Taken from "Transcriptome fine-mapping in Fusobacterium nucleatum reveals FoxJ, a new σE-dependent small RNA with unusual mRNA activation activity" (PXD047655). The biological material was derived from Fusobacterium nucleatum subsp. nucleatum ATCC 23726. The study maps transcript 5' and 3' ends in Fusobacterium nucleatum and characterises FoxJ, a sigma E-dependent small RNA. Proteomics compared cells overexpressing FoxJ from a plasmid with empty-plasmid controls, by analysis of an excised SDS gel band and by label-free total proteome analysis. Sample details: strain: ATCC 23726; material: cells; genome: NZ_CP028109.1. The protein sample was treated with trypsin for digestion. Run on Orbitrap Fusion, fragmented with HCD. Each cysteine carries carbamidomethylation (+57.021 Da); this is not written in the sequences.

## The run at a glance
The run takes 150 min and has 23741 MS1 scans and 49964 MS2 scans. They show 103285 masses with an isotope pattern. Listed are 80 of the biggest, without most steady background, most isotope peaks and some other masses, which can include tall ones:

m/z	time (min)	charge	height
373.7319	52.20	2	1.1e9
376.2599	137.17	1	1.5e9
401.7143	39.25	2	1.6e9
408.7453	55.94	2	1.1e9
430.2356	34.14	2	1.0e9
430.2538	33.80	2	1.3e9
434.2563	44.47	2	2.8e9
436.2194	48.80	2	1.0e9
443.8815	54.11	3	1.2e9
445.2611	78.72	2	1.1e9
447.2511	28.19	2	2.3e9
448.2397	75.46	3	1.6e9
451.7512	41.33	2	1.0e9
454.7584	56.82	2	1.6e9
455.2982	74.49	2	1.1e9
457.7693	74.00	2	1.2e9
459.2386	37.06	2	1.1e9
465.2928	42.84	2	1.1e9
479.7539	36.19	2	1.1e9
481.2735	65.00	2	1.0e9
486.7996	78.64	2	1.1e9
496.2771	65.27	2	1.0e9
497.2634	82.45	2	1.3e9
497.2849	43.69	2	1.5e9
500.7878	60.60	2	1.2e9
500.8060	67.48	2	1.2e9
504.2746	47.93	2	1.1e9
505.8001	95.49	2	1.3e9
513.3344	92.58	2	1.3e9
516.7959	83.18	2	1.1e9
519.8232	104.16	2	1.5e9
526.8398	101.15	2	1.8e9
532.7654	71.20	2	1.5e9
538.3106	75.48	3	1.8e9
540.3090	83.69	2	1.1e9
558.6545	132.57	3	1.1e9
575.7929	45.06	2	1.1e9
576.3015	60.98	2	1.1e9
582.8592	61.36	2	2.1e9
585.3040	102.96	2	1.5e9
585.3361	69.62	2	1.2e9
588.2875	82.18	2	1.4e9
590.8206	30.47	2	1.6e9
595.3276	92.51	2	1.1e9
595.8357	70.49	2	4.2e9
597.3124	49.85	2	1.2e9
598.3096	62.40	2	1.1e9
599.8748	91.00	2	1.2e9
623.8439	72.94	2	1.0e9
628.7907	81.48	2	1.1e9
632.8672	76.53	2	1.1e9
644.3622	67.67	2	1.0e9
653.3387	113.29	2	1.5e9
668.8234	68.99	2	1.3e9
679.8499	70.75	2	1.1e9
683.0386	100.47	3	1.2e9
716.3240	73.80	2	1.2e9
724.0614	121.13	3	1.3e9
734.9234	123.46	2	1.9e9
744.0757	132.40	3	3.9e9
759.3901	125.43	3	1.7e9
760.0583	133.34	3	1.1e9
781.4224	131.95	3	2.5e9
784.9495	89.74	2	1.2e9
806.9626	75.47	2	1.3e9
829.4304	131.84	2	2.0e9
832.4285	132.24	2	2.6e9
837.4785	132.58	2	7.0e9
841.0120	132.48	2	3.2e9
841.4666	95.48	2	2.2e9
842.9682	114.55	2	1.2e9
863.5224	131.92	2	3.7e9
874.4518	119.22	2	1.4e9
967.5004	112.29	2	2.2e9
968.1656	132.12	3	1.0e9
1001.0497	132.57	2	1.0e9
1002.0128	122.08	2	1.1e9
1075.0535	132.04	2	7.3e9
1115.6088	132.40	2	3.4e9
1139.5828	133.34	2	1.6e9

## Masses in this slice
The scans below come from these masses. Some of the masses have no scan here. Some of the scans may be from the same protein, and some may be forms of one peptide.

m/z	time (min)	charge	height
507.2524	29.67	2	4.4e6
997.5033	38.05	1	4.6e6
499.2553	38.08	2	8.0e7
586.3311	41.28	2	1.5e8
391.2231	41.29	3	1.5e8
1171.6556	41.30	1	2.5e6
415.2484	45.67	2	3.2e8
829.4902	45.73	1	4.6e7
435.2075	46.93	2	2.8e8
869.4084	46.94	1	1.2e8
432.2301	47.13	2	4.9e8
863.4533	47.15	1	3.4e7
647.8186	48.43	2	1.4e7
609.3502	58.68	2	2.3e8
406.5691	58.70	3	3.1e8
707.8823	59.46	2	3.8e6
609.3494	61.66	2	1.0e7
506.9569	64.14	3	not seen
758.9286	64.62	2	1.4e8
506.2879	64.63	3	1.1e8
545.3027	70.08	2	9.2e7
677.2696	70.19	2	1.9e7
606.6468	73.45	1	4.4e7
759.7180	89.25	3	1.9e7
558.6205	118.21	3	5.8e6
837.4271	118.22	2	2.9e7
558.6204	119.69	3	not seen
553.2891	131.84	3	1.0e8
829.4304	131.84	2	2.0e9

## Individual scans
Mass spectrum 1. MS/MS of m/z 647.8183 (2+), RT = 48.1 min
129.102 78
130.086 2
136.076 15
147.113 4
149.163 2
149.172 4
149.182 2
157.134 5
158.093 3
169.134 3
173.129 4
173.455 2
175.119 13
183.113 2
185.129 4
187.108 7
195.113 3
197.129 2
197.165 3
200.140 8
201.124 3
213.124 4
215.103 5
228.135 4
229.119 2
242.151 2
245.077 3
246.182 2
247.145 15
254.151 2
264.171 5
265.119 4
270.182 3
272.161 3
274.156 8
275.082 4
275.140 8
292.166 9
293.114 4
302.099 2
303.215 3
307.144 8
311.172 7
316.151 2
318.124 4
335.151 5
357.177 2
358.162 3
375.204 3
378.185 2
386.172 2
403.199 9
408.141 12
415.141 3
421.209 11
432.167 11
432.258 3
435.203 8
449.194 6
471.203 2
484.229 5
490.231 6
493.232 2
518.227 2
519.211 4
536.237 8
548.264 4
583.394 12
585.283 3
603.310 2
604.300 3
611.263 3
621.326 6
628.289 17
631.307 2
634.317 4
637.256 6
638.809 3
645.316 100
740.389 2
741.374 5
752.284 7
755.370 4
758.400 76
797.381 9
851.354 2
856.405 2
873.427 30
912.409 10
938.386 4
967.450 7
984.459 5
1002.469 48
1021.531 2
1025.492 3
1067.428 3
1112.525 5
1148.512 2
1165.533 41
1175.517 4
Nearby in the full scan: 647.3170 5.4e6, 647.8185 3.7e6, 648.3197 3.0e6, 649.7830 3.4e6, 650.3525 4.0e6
Sequences that fit:
1. KYEDLPVNCR picked at isotope +1 (90%)
Source protein: Adenylosuccinate synthetase (purA, P58793)
Peak annotations: [(645.316, "y5"), (758.400, "y6"), (1002.469, "y8"), (1165.533, "y9"), (873.427, "y7"), (628.289, "y5-NH3"), (136.076, "immonium Y"), (175.119, "y1"), (408.141, "int YED"), (432.167, "y3-NH3"), (421.209, "b3"), (403.199, "b3-H2O"), (292.166, "b2"), (274.156, "b2-H2O"), (536.237, "b4"), (275.140, "b2-NH3"), (311.172, "int PVN"), (449.194, "y3"), (984.459, "y8-H2O"), (335.151, "y2"), (264.171, "a2"), (741.374, "y6-NH3"), (293.114, "int YE"), (265.119, "int YE-CO"), (275.082, "int NC"), (548.264, "y4"), (318.124, "y2-NH3"), (519.211, "b4-NH3"), (201.124, "int DL-CO"), (169.134, "int PV-CO"), (358.162, "int EDL"), (245.077, "int ED"), (158.093, "y1-NH3"), (638.809, "p-NH3^2"), (197.129, "int PV"), (856.405, "y7-NH3"), (518.227, "b4-H2O"), (471.203, "int PVNC"), (1148.512, "y9-NH3"), (229.119, "int DL"), (631.307, "b5-H2O")]

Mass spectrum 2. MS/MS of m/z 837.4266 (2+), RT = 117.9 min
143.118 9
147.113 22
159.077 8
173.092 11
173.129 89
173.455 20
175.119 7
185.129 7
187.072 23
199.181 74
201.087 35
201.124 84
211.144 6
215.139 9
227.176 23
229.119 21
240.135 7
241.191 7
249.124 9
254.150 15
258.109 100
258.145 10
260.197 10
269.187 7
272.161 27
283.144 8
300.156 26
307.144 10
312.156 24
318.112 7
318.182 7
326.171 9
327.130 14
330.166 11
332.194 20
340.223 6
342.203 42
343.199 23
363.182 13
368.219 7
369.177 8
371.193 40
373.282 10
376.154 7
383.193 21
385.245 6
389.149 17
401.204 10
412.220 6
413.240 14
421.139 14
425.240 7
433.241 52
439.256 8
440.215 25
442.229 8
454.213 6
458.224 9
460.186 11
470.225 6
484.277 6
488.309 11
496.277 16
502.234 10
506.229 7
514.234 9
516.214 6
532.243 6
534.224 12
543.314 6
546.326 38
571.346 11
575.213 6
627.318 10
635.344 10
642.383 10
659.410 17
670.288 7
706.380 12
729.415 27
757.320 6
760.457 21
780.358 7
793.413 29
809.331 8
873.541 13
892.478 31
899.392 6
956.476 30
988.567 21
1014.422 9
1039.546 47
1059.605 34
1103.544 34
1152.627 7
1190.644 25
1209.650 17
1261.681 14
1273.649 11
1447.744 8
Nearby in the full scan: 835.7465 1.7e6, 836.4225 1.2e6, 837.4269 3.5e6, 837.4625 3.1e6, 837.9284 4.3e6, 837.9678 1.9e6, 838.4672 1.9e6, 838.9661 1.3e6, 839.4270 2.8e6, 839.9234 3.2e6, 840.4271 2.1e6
Sequences that fit:
1. SIAEGIFYSAM[Oxidation]DLIK (99%)
Source protein: Small ribosomal subunit protein uS7 (rpsG, Q8RIM0)
Peak annotations: [(258.109, "int AEG"), (173.129, "a2"), (201.124, "b2"), (1039.546, "y9-CH4SO"), (342.203, "int DLI"), (371.193, "int IAEG"), (1103.544, "y9"), (892.478, "y8-CH4SO"), (956.476, "y8"), (793.413, "y7"), (272.161, "b3"), (729.415, "y7-CH4SO"), (300.156, "int EGI"), (440.215, "b5-H2O"), (147.113, "y1"), (383.193, "b4-H2O"), (1209.650, "y11-CH4SO"), (254.150, "b3-H2O"), (421.139, "int SAM[Oxidation]D"), (706.380, "y6"), (488.309, "y4"), (1273.649, "y11"), (571.346, "y5-CH4SO"), (260.197, "y2"), (373.282, "y3"), (401.204, "b4"), (642.383, "y6-CH4SO"), (635.344, "y5"), (458.224, "b5"), (318.182, "int GIF"), (376.154, "int M[Oxidation]DL"), (1152.627, "y10-CH4SO"), (470.225, "y8-NH3^2")]

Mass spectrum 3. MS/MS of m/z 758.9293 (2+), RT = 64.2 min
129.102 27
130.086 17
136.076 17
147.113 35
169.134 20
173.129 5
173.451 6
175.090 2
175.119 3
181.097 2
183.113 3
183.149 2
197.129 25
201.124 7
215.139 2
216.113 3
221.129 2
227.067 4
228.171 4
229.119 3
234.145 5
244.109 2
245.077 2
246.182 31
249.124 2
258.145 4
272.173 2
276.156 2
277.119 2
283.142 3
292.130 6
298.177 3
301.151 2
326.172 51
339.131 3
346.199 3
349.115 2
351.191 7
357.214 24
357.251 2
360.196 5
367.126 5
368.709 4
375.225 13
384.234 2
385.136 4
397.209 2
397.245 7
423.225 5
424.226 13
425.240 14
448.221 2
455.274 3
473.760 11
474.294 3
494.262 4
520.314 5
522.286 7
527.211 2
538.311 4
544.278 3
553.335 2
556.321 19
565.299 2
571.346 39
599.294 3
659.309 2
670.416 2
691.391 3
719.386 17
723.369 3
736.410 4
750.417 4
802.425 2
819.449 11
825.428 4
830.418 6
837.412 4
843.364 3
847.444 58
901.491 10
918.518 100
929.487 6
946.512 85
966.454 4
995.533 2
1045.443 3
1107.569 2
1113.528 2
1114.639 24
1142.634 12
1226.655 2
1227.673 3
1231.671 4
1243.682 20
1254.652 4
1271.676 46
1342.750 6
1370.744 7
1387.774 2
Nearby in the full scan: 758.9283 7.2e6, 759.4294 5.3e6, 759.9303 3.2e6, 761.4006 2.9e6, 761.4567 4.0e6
Sequences that fit:
1. RIGGATYQVPVEVK (99%)
Source protein: Small ribosomal subunit protein uS7 (rpsG, Q8RIM0)
Peak annotations: [(918.518, "a9"), (946.512, "b9"), (847.444, "b8"), (326.172, "int PVE"), (1271.676, "b12"), (571.346, "y5"), (147.113, "y1"), (246.182, "y2"), (129.102, "y1-H2O"), (197.129, "int VP"), (357.214, "y3-H2O"), (1114.639, "a11"), (169.134, "int VP-CO"), (1243.682, "a12"), (556.321, "b6"), (136.076, "immonium Y"), (719.386, "b7"), (130.086, "y1-NH3"), (425.240, "int VPVE"), (375.225, "y3"), (424.226, "b8^2"), (1142.634, "b11"), (819.449, "a8"), (473.760, "b9^2"), (1370.744, "b13"), (351.191, "b7-H2O^2"), (522.286, "b10^2"), (201.124, "int VE-CO"), (929.487, "b9-NH3"), (292.130, "int YQ"), (830.418, "b8-NH3"), (1342.750, "y13-H2O"), (360.196, "b7^2"), (538.311, "b6-H2O"), (228.171, "y2-H2O"), (1254.652, "b12-NH3"), (750.417, "p-NH3^2"), (691.391, "a7"), (455.274, "b5"), (229.119, "int VE"), (474.294, "y4"), (670.416, "y6"), (553.335, "y5-H2O"), (384.234, "b4")]

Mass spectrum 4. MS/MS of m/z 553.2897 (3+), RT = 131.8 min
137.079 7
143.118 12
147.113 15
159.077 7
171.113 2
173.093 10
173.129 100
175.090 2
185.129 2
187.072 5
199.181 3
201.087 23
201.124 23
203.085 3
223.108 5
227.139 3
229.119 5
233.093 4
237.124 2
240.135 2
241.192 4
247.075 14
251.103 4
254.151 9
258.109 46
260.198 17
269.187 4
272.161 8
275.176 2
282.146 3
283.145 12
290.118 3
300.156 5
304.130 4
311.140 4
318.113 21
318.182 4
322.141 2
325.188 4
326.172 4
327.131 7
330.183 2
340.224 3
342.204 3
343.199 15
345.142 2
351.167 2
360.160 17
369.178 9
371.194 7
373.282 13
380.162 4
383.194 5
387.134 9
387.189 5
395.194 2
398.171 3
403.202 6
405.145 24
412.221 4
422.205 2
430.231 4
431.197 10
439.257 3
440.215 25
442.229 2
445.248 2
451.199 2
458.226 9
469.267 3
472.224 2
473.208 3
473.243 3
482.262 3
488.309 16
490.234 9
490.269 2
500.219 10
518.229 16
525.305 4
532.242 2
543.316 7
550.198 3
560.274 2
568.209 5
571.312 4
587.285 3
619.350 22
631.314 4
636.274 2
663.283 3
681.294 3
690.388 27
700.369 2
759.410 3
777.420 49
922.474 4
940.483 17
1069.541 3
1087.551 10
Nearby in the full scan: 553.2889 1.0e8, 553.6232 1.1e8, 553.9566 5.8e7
Against scan 2, the neutral mass is about 15.99 Da lighter. The peaks in common include that scan's b2, b3, b5, y1, y2, y3 and y4. Shifted by that mass: scan 2's y5 to 619.350, y6 to 690.388, y7 to 777.420, y8 to 940.483, y9 to 1087.551.
Sequences that fit:
1. SIAEGIFYSAMDLIK (99%)
Source protein: Small ribosomal subunit protein uS7 (rpsG, Q8RIM0)
Peak annotations: [(173.129, "a2"), (777.420, "y7"), (258.109, "int AEG"), (690.388, "y6"), (440.215, "b5-H2O"), (405.145, "int SAMD"), (201.124, "b2"), (201.087, "int AE"), (619.350, "y5"), (318.113, "int AMD"), (360.160, "int MDL"), (940.483, "y8"), (260.198, "y2"), (488.309, "y4"), (147.113, "y1"), (247.075, "int MD"), (373.282, "y3"), (283.145, "int FY-CO"), (143.118, "int GI-CO"), (173.093, "int AE-CO"), (431.197, "int AMDL"), (1087.551, "y9"), (254.151, "b3-H2O"), (458.226, "b5"), (272.161, "b3"), (159.077, "int SA"), (543.316, "a6"), (371.194, "int IAEG"), (229.119, "int DL"), (223.108, "int YS-CO"), (187.072, "int EG"), (300.156, "int EGI"), (383.194, "b4-H2O"), (571.312, "b6"), (304.130, "int YSA-H2O"), (311.140, "int FY"), (430.231, "a5"), (251.103, "int YS"), (233.093, "int YS-H2O"), (318.182, "int GIF"), (380.162, "int FYS-H2O"), (922.474, "y8-H2O"), (759.410, "y7-H2O"), (282.146, "int EGI-H2O"), (398.171, "int FYS"), (473.243, "int MDLI"), (290.118, "int SAM"), (203.085, "int AM"), (1069.541, "y9-H2O"), (342.204, "int DLI"), (175.090, "int AM-CO"), (700.369, "b7-H2O"), (322.141, "int YSA"), (185.129, "int IA"), (171.113, "int GI")]

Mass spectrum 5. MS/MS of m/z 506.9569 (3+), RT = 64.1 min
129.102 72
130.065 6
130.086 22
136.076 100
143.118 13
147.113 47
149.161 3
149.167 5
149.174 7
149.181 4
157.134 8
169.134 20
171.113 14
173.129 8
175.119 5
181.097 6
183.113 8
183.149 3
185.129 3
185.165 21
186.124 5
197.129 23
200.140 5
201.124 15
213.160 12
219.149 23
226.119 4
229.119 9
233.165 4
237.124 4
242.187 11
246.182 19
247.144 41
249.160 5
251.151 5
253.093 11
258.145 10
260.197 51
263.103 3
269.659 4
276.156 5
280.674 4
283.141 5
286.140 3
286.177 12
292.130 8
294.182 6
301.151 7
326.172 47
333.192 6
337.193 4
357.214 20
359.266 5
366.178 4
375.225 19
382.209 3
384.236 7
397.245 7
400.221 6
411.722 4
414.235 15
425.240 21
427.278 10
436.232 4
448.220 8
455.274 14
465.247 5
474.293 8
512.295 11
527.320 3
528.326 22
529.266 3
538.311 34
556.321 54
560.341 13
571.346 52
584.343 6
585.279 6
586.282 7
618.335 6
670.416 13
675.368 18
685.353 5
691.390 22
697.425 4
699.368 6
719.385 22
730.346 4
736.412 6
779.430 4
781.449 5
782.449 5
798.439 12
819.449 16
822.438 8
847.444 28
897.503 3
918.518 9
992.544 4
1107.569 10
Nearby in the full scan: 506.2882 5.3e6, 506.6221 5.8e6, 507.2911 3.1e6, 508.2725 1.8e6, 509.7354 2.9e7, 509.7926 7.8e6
Sequences that fit:
1. RIGGATYQVPVEVK picked at isotope +2 (99%)
Source protein: Small ribosomal subunit protein uS7 (rpsG, Q8RIM0)
Peak annotations: [(136.076, "immonium Y"), (129.102, "y1-H2O"), (556.321, "b6"), (571.346, "y5"), (326.172, "int PVE"), (147.113, "y1"), (538.311, "b6-H2O"), (847.444, "b8"), (528.326, "a6"), (719.385, "b7"), (691.390, "a7"), (130.086, "y1-NH3"), (425.240, "int VPVE"), (357.214, "y3-H2O"), (246.182, "y2"), (375.225, "y3"), (819.449, "a8"), (455.274, "b5"), (670.416, "y6"), (286.177, "y5^2"), (427.278, "a5"), (474.293, "y4"), (384.236, "b4"), (465.247, "b9-NH3^2"), (782.449, "y7-NH3 13C"), (781.449, "y7-NH3"), (269.659, "b6-H2O^2")]

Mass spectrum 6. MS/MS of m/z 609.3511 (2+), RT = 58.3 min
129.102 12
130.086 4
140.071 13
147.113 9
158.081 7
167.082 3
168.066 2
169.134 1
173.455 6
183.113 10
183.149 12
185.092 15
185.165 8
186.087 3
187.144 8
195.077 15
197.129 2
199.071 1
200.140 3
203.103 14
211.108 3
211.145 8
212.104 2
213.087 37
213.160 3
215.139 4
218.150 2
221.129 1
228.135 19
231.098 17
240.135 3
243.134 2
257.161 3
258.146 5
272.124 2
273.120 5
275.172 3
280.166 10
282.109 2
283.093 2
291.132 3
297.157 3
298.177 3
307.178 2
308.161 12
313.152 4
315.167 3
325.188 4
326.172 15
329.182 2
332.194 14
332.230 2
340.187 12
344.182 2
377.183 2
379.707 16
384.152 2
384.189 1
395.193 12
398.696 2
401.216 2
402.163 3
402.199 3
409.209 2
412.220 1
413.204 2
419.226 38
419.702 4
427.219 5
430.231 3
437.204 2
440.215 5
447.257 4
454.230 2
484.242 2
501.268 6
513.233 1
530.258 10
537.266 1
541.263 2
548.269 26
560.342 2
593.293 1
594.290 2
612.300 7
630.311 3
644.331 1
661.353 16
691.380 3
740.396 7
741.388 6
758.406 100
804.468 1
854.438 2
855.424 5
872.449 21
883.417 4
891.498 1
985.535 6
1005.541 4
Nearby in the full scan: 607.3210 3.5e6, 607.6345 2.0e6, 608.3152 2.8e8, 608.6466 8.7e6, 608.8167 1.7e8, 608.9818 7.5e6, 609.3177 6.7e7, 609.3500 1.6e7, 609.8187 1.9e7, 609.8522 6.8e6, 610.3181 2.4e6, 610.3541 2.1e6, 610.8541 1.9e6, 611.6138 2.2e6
Sequences that fit:
1. VINSIMLDGKK (90%)
Source protein: Small ribosomal subunit protein uS7 (rpsG, Q8RIM0)
Peak annotations: [(129.102, "y1-H2O"), (147.113, "y1"), (185.165, "a2"), (130.086, "y1-NH3"), (447.257, "y4"), (1005.541, "y9"), (430.231, "y4-NH3"), (691.380, "y6"), (213.160, "b2"), (332.230, "y3"), (560.342, "y5"), (891.498, "y8"), (804.468, "y7")]

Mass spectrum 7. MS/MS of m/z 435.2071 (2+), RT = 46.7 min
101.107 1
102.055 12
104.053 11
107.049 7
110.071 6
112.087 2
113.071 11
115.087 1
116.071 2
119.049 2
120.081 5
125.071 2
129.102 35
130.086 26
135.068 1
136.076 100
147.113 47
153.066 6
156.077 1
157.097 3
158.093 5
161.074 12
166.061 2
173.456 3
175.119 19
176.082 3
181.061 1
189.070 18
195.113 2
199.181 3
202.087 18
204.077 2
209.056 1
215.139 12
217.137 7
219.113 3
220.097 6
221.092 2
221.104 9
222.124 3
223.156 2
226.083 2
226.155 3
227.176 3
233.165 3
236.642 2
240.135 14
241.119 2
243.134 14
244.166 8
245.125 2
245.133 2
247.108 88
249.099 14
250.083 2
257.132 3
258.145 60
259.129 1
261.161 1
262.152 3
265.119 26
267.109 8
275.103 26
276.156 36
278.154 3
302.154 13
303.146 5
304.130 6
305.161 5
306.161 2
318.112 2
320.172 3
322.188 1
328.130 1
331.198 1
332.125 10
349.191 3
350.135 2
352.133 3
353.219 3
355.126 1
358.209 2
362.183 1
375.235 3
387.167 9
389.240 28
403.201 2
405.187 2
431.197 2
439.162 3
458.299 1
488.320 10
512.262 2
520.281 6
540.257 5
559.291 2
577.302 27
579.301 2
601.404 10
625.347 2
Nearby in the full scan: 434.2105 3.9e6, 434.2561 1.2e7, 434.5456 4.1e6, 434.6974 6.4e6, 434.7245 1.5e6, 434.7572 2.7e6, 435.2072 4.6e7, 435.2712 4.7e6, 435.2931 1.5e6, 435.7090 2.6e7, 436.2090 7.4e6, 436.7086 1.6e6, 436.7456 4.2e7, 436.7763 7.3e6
Sequences that fit:
1. EYGMIEK (98%)
Source protein: Small ribosomal subunit protein uS7 (rpsG, Q8RIM0)
Peak annotations: [(136.076, "immonium Y"), (258.145, "y2-H2O"), (147.113, "y1"), (276.156, "y2"), (129.102, "y1-H2O"), (389.240, "y3"), (577.302, "y5"), (130.086, "y1-NH3"), (265.119, "a2"), (275.103, "b2-H2O"), (189.070, "int GM"), (243.134, "int IE"), (302.154, "int GMI"), (102.055, "a1"), (161.074, "int GM-CO"), (215.139, "int IE-CO"), (104.053, "immonium M"), (332.125, "b3-H2O"), (217.137, "int MI-CO"), (520.281, "y4"), (352.133, "int YGM"), (221.092, "int YG"), (431.197, "int GMIE"), (350.135, "b3"), (245.133, "int MI"), (559.291, "y5-H2O"), (259.129, "y2-NH3"), (101.107, "immonium K")]

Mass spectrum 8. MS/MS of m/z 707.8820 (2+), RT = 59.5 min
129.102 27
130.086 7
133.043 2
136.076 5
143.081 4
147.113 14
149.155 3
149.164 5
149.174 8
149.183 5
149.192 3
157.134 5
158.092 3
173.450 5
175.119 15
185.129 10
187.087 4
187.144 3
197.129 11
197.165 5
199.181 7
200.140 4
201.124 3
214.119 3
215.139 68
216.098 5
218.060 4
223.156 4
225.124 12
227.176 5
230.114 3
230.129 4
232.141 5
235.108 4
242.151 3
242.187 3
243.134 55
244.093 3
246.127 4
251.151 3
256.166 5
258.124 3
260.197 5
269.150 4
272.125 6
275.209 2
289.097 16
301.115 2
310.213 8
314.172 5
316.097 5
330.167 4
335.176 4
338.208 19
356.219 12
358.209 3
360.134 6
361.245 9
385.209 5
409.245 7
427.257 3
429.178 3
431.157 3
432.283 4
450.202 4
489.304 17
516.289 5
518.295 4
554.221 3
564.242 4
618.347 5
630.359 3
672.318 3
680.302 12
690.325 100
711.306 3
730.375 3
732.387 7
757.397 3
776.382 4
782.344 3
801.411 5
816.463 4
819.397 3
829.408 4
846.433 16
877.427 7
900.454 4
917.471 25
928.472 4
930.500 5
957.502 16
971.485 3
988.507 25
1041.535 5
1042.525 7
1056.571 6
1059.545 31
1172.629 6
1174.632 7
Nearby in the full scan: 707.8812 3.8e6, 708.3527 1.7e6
Sequences that fit:
1. ELIAAANNEGATIK (99%)
Source protein: Small ribosomal subunit protein uS7 (rpsG, Q8RIM0)
Peak annotations: [(215.139, "a2"), (243.134, "b2"), (1059.545, "y11"), (129.102, "y1-H2O"), (917.471, "y9"), (988.507, "y10"), (338.208, "b3-H2O"), (489.304, "y5"), (846.433, "y8"), (147.113, "y1"), (356.219, "b3"), (225.124, "b2-H2O"), (185.129, "int IA"), (361.245, "y3"), (1042.525, "y11-NH3"), (409.245, "b4-H2O"), (130.086, "y1-NH3"), (732.387, "y7"), (199.181, "int LI-CO"), (1172.629, "y12"), (618.347, "y6"), (216.098, "int NE-CO"), (260.197, "y2"), (227.176, "int LI"), (1041.535, "y11-H2O"), (256.166, "int IAA"), (157.134, "int IA-CO"), (829.408, "y8-NH3"), (432.283, "y4"), (143.081, "int AA"), (971.485, "y10-NH3"), (214.119, "int AAA"), (427.257, "b4"), (244.093, "int NE"), (242.187, "y2-H2O"), (230.114, "int GAT"), (301.115, "int NEG")]

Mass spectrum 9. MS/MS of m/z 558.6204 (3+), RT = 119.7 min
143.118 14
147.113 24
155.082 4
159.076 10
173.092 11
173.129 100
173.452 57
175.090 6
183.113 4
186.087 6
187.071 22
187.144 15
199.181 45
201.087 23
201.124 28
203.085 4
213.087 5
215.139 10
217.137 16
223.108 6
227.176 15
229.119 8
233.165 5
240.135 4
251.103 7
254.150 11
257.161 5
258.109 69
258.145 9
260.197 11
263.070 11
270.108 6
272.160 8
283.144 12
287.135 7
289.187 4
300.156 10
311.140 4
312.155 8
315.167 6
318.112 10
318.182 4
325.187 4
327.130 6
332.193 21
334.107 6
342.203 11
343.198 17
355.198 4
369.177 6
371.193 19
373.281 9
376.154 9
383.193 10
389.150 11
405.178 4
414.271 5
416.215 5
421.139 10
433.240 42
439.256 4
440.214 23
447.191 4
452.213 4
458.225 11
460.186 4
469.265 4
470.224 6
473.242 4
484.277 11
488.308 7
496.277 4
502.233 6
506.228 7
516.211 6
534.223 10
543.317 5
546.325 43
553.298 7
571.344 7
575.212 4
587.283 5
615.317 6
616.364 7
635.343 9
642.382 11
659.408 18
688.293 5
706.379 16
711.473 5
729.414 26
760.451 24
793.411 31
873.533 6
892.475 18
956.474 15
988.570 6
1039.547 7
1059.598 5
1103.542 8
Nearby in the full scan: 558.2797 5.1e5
Same neutral mass as scan 2, at another charge, but 2 min later. Shared peaks include that scan's y2, y3, y4, y5, y6, y7, y8 and y9.
Sequences that fit:
1. SIAEGIFYSAM[Oxidation]DLIK (99%)
Source protein: Small ribosomal subunit protein uS7 (rpsG, Q8RIM0)
Peak annotations: [(173.129, "a2"), (258.109, "int AEG"), (793.411, "y7"), (201.124, "b2"), (729.414, "y7-CH4SO"), (147.113, "y1"), (440.214, "b5-H2O"), (371.193, "int IAEG"), (892.475, "y8-CH4SO"), (706.379, "y6"), (956.474, "y8"), (187.144, "y3^2"), (458.225, "b5"), (642.382, "y6-CH4SO"), (260.197, "y2"), (254.150, "b3-H2O"), (342.203, "int DLI"), (421.139, "int SAM[Oxidation]D"), (383.193, "b4-H2O"), (300.156, "int EGI"), (376.154, "int M[Oxidation]DL"), (635.343, "y5"), (373.281, "y3"), (1103.542, "y9"), (272.160, "b3"), (571.344, "y5-CH4SO"), (1039.547, "y9-CH4SO"), (488.308, "y4"), (553.298, "b6-H2O"), (334.107, "int AM[Oxidation]D"), (470.224, "y8-NH3^2"), (447.191, "int AM[Oxidation]DL"), (318.182, "int GIF"), (183.113, "b2-H2O")]

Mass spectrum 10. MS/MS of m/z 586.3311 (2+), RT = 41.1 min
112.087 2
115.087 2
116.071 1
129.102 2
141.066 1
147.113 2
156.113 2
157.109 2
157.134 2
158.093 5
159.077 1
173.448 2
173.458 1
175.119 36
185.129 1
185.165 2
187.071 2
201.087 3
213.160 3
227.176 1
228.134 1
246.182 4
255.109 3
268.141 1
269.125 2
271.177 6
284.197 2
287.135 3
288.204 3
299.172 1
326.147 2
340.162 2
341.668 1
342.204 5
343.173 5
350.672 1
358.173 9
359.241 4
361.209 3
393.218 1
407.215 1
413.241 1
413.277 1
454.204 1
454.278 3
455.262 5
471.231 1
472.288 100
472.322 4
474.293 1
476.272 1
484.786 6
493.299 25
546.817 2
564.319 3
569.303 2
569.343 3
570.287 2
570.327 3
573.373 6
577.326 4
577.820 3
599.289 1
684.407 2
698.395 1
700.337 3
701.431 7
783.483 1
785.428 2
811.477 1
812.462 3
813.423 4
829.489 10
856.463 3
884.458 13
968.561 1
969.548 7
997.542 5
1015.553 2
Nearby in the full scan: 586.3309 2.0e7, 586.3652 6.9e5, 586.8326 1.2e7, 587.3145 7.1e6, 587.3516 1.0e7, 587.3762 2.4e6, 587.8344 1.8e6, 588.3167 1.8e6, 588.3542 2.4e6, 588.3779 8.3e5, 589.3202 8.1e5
Sequences that fit:
1. ADRQQTLAIR (99%)
Source protein: Small ribosomal subunit protein uS7 (rpsG, Q8RIM0)
Peak annotations: [(175.119, "y1"), (493.299, "y8^2"), (884.458, "b8"), (829.489, "y7"), (358.173, "int QQT"), (969.548, "a9"), (701.431, "y6"), (271.177, "y2-NH3"), (573.373, "y5"), (484.786, "y8-NH3^2"), (343.173, "b3"), (997.542, "b9"), (158.093, "y1-NH3"), (813.423, "b7"), (359.241, "y3"), (577.326, "p-H2O^2"), (472.322, "y4"), (856.463, "a8"), (812.462, "y7-NH3"), (577.820, "p-NH3^2"), (700.337, "b6"), (288.204, "y2"), (112.087, "immonium R-NH3"), (785.428, "a7"), (187.071, "b2"), (326.147, "b3-NH3"), (340.162, "int QQT-H2O"), (157.109, "y1-H2O"), (684.407, "y6-NH3"), (157.134, "int LA-CO"), (968.561, "y8-NH3"), (185.129, "int LA"), (471.231, "b4"), (341.668, "b6-H2O^2"), (350.672, "b6^2"), (811.477, "y7-H2O"), (159.077, "a2"), (599.289, "b5"), (454.204, "b4-NH3"), (407.215, "b7^2")]

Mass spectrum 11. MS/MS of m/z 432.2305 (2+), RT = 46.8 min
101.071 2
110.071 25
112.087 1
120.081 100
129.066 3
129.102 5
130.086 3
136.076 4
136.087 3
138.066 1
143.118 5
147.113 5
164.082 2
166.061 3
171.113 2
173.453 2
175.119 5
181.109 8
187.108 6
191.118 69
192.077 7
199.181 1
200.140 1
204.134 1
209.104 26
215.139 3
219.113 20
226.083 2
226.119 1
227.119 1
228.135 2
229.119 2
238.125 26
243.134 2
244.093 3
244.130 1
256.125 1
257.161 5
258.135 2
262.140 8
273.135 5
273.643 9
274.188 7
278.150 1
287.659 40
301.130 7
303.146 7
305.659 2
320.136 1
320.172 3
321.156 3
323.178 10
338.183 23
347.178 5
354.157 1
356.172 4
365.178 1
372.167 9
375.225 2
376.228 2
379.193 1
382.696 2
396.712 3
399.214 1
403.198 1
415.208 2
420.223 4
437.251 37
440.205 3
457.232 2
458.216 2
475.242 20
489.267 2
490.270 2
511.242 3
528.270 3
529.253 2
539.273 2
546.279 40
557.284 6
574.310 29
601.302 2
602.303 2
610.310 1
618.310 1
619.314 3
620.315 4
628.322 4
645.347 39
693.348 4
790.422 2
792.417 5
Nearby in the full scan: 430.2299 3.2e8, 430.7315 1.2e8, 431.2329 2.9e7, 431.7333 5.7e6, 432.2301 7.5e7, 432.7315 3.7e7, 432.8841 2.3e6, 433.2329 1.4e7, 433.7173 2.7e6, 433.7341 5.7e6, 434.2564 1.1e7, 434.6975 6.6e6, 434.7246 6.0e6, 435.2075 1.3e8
Sequences that fit:
1. AFAHYRV (98%)
Source protein: Small ribosomal subunit protein uS7 (rpsG, Q8RIM0)
Peak annotations: [(120.081, "immonium F"), (191.118, "a2"), (287.659, "y4^2"), (645.347, "y5"), (437.251, "y3"), (574.310, "y4"), (209.104, "int AH"), (110.071, "immonium H"), (219.113, "b2"), (323.178, "y5^2"), (372.167, "int AHY"), (181.109, "int AH-CO"), (301.130, "int HY"), (274.188, "y2"), (557.284, "y4-NH3"), (257.161, "y2-NH3"), (273.135, "int HY-CO"), (792.417, "y6"), (356.172, "int FAH"), (420.223, "y3-NH3"), (136.076, "immonium Y"), (628.322, "y5-NH3"), (320.172, "int YR"), (528.270, "int AHYR"), (396.712, "y6^2"), (457.232, "int HYR"), (112.087, "immonium R-NH3"), (365.178, "b6-NH3^2")]

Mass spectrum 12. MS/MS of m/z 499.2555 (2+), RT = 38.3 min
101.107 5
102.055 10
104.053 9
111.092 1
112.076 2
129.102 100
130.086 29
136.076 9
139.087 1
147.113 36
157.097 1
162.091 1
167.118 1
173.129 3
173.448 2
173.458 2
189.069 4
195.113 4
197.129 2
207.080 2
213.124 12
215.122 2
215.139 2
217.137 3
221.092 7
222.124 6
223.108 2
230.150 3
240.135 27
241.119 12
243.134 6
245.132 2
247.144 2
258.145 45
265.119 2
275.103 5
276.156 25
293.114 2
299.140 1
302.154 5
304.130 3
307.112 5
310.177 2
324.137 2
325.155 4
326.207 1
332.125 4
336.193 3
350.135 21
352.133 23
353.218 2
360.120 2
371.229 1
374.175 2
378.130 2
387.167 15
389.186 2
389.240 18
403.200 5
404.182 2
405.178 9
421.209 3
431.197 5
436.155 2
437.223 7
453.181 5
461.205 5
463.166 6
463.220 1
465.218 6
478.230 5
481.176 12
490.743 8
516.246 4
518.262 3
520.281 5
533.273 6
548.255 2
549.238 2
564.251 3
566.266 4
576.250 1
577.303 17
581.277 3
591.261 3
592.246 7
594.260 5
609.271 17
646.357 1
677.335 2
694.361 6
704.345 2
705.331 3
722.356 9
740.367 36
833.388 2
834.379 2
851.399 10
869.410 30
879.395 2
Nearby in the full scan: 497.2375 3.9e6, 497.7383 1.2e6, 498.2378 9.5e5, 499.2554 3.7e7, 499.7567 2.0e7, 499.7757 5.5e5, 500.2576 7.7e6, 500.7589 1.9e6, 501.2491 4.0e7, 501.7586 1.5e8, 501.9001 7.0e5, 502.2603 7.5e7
Compared with scan 7, this peptide measures about 128.10 Da heavier. The peaks in common include scan 7's y1, y2, y3, y4 and y5. Shifted by that mass: that scan's b3 to 478.230 (b4 here).
Sequences that fit:
1. KEYGMIEK (99%)
Source protein: Small ribosomal subunit protein uS7 (rpsG, Q8RIM0)
Peak annotations: [(129.102, "y1-H2O"), (258.145, "b2"), (740.367, "y6"), (147.113, "y1"), (869.410, "y7"), (130.086, "y1-NH3"), (240.135, "b2-H2O"), (276.156, "y2"), (352.133, "int YGM"), (350.135, "int EYG"), (389.240, "y3"), (577.303, "y5"), (609.271, "b5"), (241.119, "b2-NH3"), (481.176, "int EYGM"), (851.399, "b7"), (102.055, "immonium E"), (104.053, "immonium M"), (136.076, "immonium Y"), (722.356, "b6"), (490.743, "p-NH3^2"), (592.246, "b5-NH3"), (221.092, "int YG"), (243.134, "int IE"), (694.361, "a6"), (465.218, "int YGMI"), (302.154, "int GMI"), (101.107, "a1"), (520.281, "y4"), (431.197, "int GMIE"), (275.103, "int EY-H2O"), (461.205, "b4-NH3"), (403.200, "b3-H2O"), (478.230, "b4"), (332.125, "int EYG-H2O"), (189.069, "int GM"), (217.137, "int MI-CO"), (421.209, "b3"), (591.261, "b5-H2O"), (705.331, "b6-NH3"), (230.150, "a2"), (581.277, "a5"), (215.139, "int IE-CO"), (265.119, "int EY-CO"), (293.114, "int EY"), (404.182, "b3-NH3"), (704.345, "b6-H2O"), (245.132, "int MI"), (833.388, "b7-H2O"), (834.379, "b7-NH3"), (374.175, "int MIE"), (371.229, "y3-H2O")]

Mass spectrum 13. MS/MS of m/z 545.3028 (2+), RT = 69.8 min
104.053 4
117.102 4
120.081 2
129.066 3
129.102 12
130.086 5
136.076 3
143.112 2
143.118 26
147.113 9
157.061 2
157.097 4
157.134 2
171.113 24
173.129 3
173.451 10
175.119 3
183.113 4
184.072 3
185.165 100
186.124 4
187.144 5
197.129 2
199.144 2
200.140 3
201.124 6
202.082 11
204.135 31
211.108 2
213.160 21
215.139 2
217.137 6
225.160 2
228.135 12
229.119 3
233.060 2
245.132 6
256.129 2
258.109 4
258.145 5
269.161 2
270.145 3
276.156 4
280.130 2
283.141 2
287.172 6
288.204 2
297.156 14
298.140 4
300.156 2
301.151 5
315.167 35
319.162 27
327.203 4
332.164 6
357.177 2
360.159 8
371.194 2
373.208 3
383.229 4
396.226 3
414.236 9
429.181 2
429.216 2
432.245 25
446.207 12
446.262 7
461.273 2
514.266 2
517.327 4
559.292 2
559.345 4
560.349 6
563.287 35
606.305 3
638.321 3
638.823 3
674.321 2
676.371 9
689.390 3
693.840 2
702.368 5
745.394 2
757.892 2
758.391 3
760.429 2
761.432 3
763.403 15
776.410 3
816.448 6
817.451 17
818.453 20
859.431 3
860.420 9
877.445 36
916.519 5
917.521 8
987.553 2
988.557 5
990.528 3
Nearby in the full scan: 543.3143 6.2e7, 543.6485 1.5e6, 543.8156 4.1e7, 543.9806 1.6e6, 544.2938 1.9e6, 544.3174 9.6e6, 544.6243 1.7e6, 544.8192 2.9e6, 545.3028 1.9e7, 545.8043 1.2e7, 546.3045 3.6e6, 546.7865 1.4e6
Relative to scan 6, this peptide measures about 128.10 Da lighter. Recurring here: scan 6's b2 and y1. Shifted by that mass: that scan's y3 to 204.135 (y2 here), y4 to 319.162 (y3 here), y5 to 432.245 (y4 here), y6 to 563.287 (y5 here), y7 to 676.371 (y6 here).
Sequences that fit:
1. VINSIMLDGK (99%)
Source protein: Small ribosomal subunit protein uS7 (rpsG, Q8RIM0)
Peak annotations: [(185.165, "a2"), (877.445, "y8"), (315.167, "int INS"), (563.287, "y5"), (204.135, "y2"), (319.162, "y3"), (432.245, "y4"), (213.160, "b2"), (763.403, "y7"), (297.156, "int INS-H2O"), (228.135, "int IN"), (129.102, "y1-H2O"), (446.207, "int NSIM"), (202.082, "int NS"), (147.113, "y1"), (676.371, "y6"), (860.420, "y8-NH3"), (414.236, "b4"), (360.159, "int MLD"), (201.124, "int SI"), (217.137, "int IM-CO"), (332.164, "int SIM"), (245.132, "int IM"), (301.151, "y3-H2O"), (130.086, "y1-NH3"), (186.124, "y2-H2O"), (104.053, "immonium M"), (327.203, "b3"), (183.113, "int SI-H2O"), (859.431, "y8-H2O"), (184.072, "int NS-H2O"), (396.226, "b4-H2O"), (200.140, "int IN-CO"), (173.129, "int SI-CO"), (990.528, "y9"), (229.119, "int LD"), (745.394, "y7-H2O")]

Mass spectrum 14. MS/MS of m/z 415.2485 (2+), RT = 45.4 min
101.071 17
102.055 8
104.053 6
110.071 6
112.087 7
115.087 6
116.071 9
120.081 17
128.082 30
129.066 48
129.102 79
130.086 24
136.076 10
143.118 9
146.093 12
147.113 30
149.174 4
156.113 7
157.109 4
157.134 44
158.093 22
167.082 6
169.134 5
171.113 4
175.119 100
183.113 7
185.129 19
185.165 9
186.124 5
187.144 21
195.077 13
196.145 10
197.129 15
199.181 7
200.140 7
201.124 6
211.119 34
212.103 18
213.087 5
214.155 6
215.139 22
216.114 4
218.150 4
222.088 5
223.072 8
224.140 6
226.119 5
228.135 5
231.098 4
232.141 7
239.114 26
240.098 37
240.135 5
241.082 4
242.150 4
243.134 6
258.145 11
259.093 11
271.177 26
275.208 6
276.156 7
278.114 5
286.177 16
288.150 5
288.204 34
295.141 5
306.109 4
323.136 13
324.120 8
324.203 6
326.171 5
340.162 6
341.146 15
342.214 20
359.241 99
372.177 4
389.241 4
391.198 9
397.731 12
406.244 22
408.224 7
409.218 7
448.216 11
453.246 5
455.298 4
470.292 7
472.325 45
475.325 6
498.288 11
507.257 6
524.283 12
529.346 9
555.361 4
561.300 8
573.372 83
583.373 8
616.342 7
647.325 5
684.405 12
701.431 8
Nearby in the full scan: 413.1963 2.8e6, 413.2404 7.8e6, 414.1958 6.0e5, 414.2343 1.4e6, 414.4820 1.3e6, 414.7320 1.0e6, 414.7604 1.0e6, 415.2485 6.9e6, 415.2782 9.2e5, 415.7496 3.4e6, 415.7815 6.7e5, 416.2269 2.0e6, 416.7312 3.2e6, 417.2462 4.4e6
Relative to scan 10, this peptide measures about 342.17 Da lighter. Recurring here: scan 10's y1, y2, y3, y4, y5 and y6.
Sequences that fit:
1. QQTLAIR (99%)
Source protein: Small ribosomal subunit protein uS7 (rpsG, Q8RIM0)
Peak annotations: [(175.119, "y1"), (359.241, "y3"), (573.372, "y5"), (472.325, "y4"), (157.134, "int LA-CO"), (240.098, "b2-NH3"), (288.204, "y2"), (239.114, "b2-H2O"), (271.177, "y2-NH3"), (406.244, "p-H2O^2"), (215.139, "int TL"), (158.093, "y1-NH3"), (187.144, "int TL-CO"), (342.214, "y3-NH3"), (185.129, "int LA"), (101.071, "a1"), (286.177, "int TLA"), (341.146, "b3-NH3"), (197.129, "int TL-H2O"), (524.283, "b5-H2O"), (684.405, "y6-NH3"), (701.431, "y6"), (112.087, "immonium R-NH3"), (340.162, "b3-H2O"), (453.246, "b4-H2O"), (555.361, "y5-H2O"), (455.298, "y4-NH3"), (157.109, "y1-H2O")]

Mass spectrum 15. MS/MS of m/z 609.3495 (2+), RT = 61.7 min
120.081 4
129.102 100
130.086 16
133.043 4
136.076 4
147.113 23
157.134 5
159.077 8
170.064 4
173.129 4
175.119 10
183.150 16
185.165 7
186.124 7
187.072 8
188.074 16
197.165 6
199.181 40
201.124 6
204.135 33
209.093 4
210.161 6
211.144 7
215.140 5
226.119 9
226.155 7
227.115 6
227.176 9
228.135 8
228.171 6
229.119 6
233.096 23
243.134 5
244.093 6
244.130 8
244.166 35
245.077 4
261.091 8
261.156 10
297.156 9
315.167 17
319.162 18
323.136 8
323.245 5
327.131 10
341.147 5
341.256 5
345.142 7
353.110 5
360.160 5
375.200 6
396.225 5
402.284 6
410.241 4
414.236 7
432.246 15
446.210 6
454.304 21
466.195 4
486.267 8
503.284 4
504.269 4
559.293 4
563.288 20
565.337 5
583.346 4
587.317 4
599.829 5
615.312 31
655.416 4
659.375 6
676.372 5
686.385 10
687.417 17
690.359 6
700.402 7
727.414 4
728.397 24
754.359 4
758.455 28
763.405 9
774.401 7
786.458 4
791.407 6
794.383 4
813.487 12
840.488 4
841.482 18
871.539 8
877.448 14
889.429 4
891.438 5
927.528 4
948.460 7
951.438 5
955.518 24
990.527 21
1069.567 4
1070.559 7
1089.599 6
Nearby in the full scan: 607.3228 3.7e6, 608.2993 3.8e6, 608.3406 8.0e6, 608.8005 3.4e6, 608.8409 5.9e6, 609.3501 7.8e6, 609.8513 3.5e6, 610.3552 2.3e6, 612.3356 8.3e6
Against scan 13, this peptide measures about 128.09 Da heavier. Shared peaks include that scan's y2, y3, y4, y5, y6, y7, y8 and y9. Moved by the same mass: that scan's b2 to 341.256 (b3 here).
Sequences that fit:
1. KVINSIMLDGK (99%)
Source protein: Small ribosomal subunit protein uS7 (rpsG, Q8RIM0)
Peak annotations: [(129.102, "y1-H2O"), (204.135, "y2"), (147.113, "y1"), (990.527, "y9"), (563.288, "y5"), (319.162, "y3"), (315.167, "int INS"), (130.086, "y1-NH3"), (432.246, "y4"), (877.448, "y8"), (763.405, "y7"), (297.156, "int INS-H2O"), (186.124, "y2-H2O"), (414.236, "y4-H2O"), (211.144, "b2-NH3"), (1089.599, "y10"), (228.171, "b2"), (446.210, "int NSIM"), (210.161, "b2-H2O"), (323.245, "b3-H2O"), (676.372, "y6"), (341.256, "b3"), (360.160, "int MLD"), (655.416, "b6"), (786.458, "b7")]

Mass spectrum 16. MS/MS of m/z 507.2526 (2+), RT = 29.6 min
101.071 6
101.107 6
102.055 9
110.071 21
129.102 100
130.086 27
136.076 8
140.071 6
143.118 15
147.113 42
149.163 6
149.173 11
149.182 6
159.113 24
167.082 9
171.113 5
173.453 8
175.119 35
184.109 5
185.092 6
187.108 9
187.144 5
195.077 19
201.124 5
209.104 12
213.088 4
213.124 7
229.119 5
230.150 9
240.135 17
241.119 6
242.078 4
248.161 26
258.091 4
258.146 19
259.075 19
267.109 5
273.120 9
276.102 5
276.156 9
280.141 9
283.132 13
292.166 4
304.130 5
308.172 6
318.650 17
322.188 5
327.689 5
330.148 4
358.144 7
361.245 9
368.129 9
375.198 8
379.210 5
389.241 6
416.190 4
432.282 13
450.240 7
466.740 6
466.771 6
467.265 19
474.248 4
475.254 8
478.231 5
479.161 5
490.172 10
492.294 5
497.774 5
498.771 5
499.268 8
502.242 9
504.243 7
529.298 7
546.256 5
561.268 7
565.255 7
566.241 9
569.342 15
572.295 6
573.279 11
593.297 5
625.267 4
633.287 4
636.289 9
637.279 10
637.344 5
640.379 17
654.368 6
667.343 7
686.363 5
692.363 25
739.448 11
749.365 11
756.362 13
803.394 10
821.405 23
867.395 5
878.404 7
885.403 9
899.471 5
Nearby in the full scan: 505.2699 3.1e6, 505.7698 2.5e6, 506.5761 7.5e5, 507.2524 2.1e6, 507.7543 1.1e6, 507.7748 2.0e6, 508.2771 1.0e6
Relative to scan 12, this peptide measures about 15.99 Da heavier. Recurring here: scan 12's b2, b4, y1, y2 and y3. Shifted by that mass: scan 12's b5 to 625.267, b7 to 867.395, y5 to 593.297, y6 to 756.362, y7 to 885.403.
Sequences that fit:
1. KEYGM[Oxidation]IEK (99%)
Source protein: Small ribosomal subunit protein uS7 (rpsG, Q8RIM0)
Peak annotations: [(129.102, "y1-H2O"), (147.113, "y1"), (130.086, "y1-NH3"), (692.363, "y6-CH4SO"), (821.405, "y7-CH4SO"), (258.146, "b2"), (240.135, "b2-H2O"), (756.362, "y6"), (803.394, "b7-CH4SO"), (276.156, "y2"), (885.403, "y7"), (102.055, "immonium E"), (230.150, "a2"), (475.254, "p-CH4SO^2"), (136.076, "immonium Y"), (561.268, "b5-CH4SO"), (529.298, "y5-CH4SO"), (241.119, "b2-NH3"), (389.241, "y3"), (101.107, "a1"), (867.395, "b7"), (593.297, "y5"), (478.231, "b4"), (304.130, "b5-H2O^2"), (625.267, "b5")]

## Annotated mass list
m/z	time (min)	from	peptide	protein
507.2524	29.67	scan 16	KEYGM[Oxidation]IEK	rpsG
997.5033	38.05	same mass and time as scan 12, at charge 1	KEYGMIEK	rpsG
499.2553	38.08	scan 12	KEYGMIEK	rpsG
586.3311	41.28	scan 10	ADRQQTLAIR	rpsG
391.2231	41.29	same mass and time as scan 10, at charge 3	ADRQQTLAIR	rpsG
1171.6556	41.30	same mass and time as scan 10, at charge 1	ADRQQTLAIR	rpsG
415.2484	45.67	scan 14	QQTLAIR	rpsG
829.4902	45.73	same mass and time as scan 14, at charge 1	QQTLAIR	rpsG
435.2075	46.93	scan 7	EYGMIEK	rpsG
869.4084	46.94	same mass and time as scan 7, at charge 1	EYGMIEK	rpsG
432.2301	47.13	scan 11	AFAHYRV	rpsG
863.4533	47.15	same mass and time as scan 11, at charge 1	AFAHYRV	rpsG
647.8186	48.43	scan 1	KYEDLPVNCR picked at isotope +1	purA
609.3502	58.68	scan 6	VINSIMLDGKK	rpsG
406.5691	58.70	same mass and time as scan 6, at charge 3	VINSIMLDGKK	rpsG
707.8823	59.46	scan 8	ELIAAANNEGATIK	rpsG
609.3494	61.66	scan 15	KVINSIMLDGK	rpsG
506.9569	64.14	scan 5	RIGGATYQVPVEVK picked at isotope +2	rpsG
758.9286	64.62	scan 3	RIGGATYQVPVEVK	rpsG
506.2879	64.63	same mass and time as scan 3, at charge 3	RIGGATYQVPVEVK	rpsG
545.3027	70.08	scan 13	VINSIMLDGK	rpsG
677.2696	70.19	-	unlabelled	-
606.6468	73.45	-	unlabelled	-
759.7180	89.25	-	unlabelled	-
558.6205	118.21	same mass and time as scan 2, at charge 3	SIAEGIFYSAM[Oxidation]DLIK	rpsG
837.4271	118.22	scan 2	SIAEGIFYSAM[Oxidation]DLIK	rpsG
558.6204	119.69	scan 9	SIAEGIFYSAM[Oxidation]DLIK	rpsG
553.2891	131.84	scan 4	SIAEGIFYSAMDLIK	rpsG
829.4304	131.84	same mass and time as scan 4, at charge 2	SIAEGIFYSAMDLIK	rpsG

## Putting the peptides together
- Scans 2, 3, 4, 5, 6, 7, 8, 9, 10, 11, 12, 13, 14, 15 and 16: 11 peptides of Small ribosomal subunit protein uS7 (rpsG, Q8RIM0). These scans cover residues 25-51, 79-102, 112-119, 123-136 and 150-156 of its 156 residues.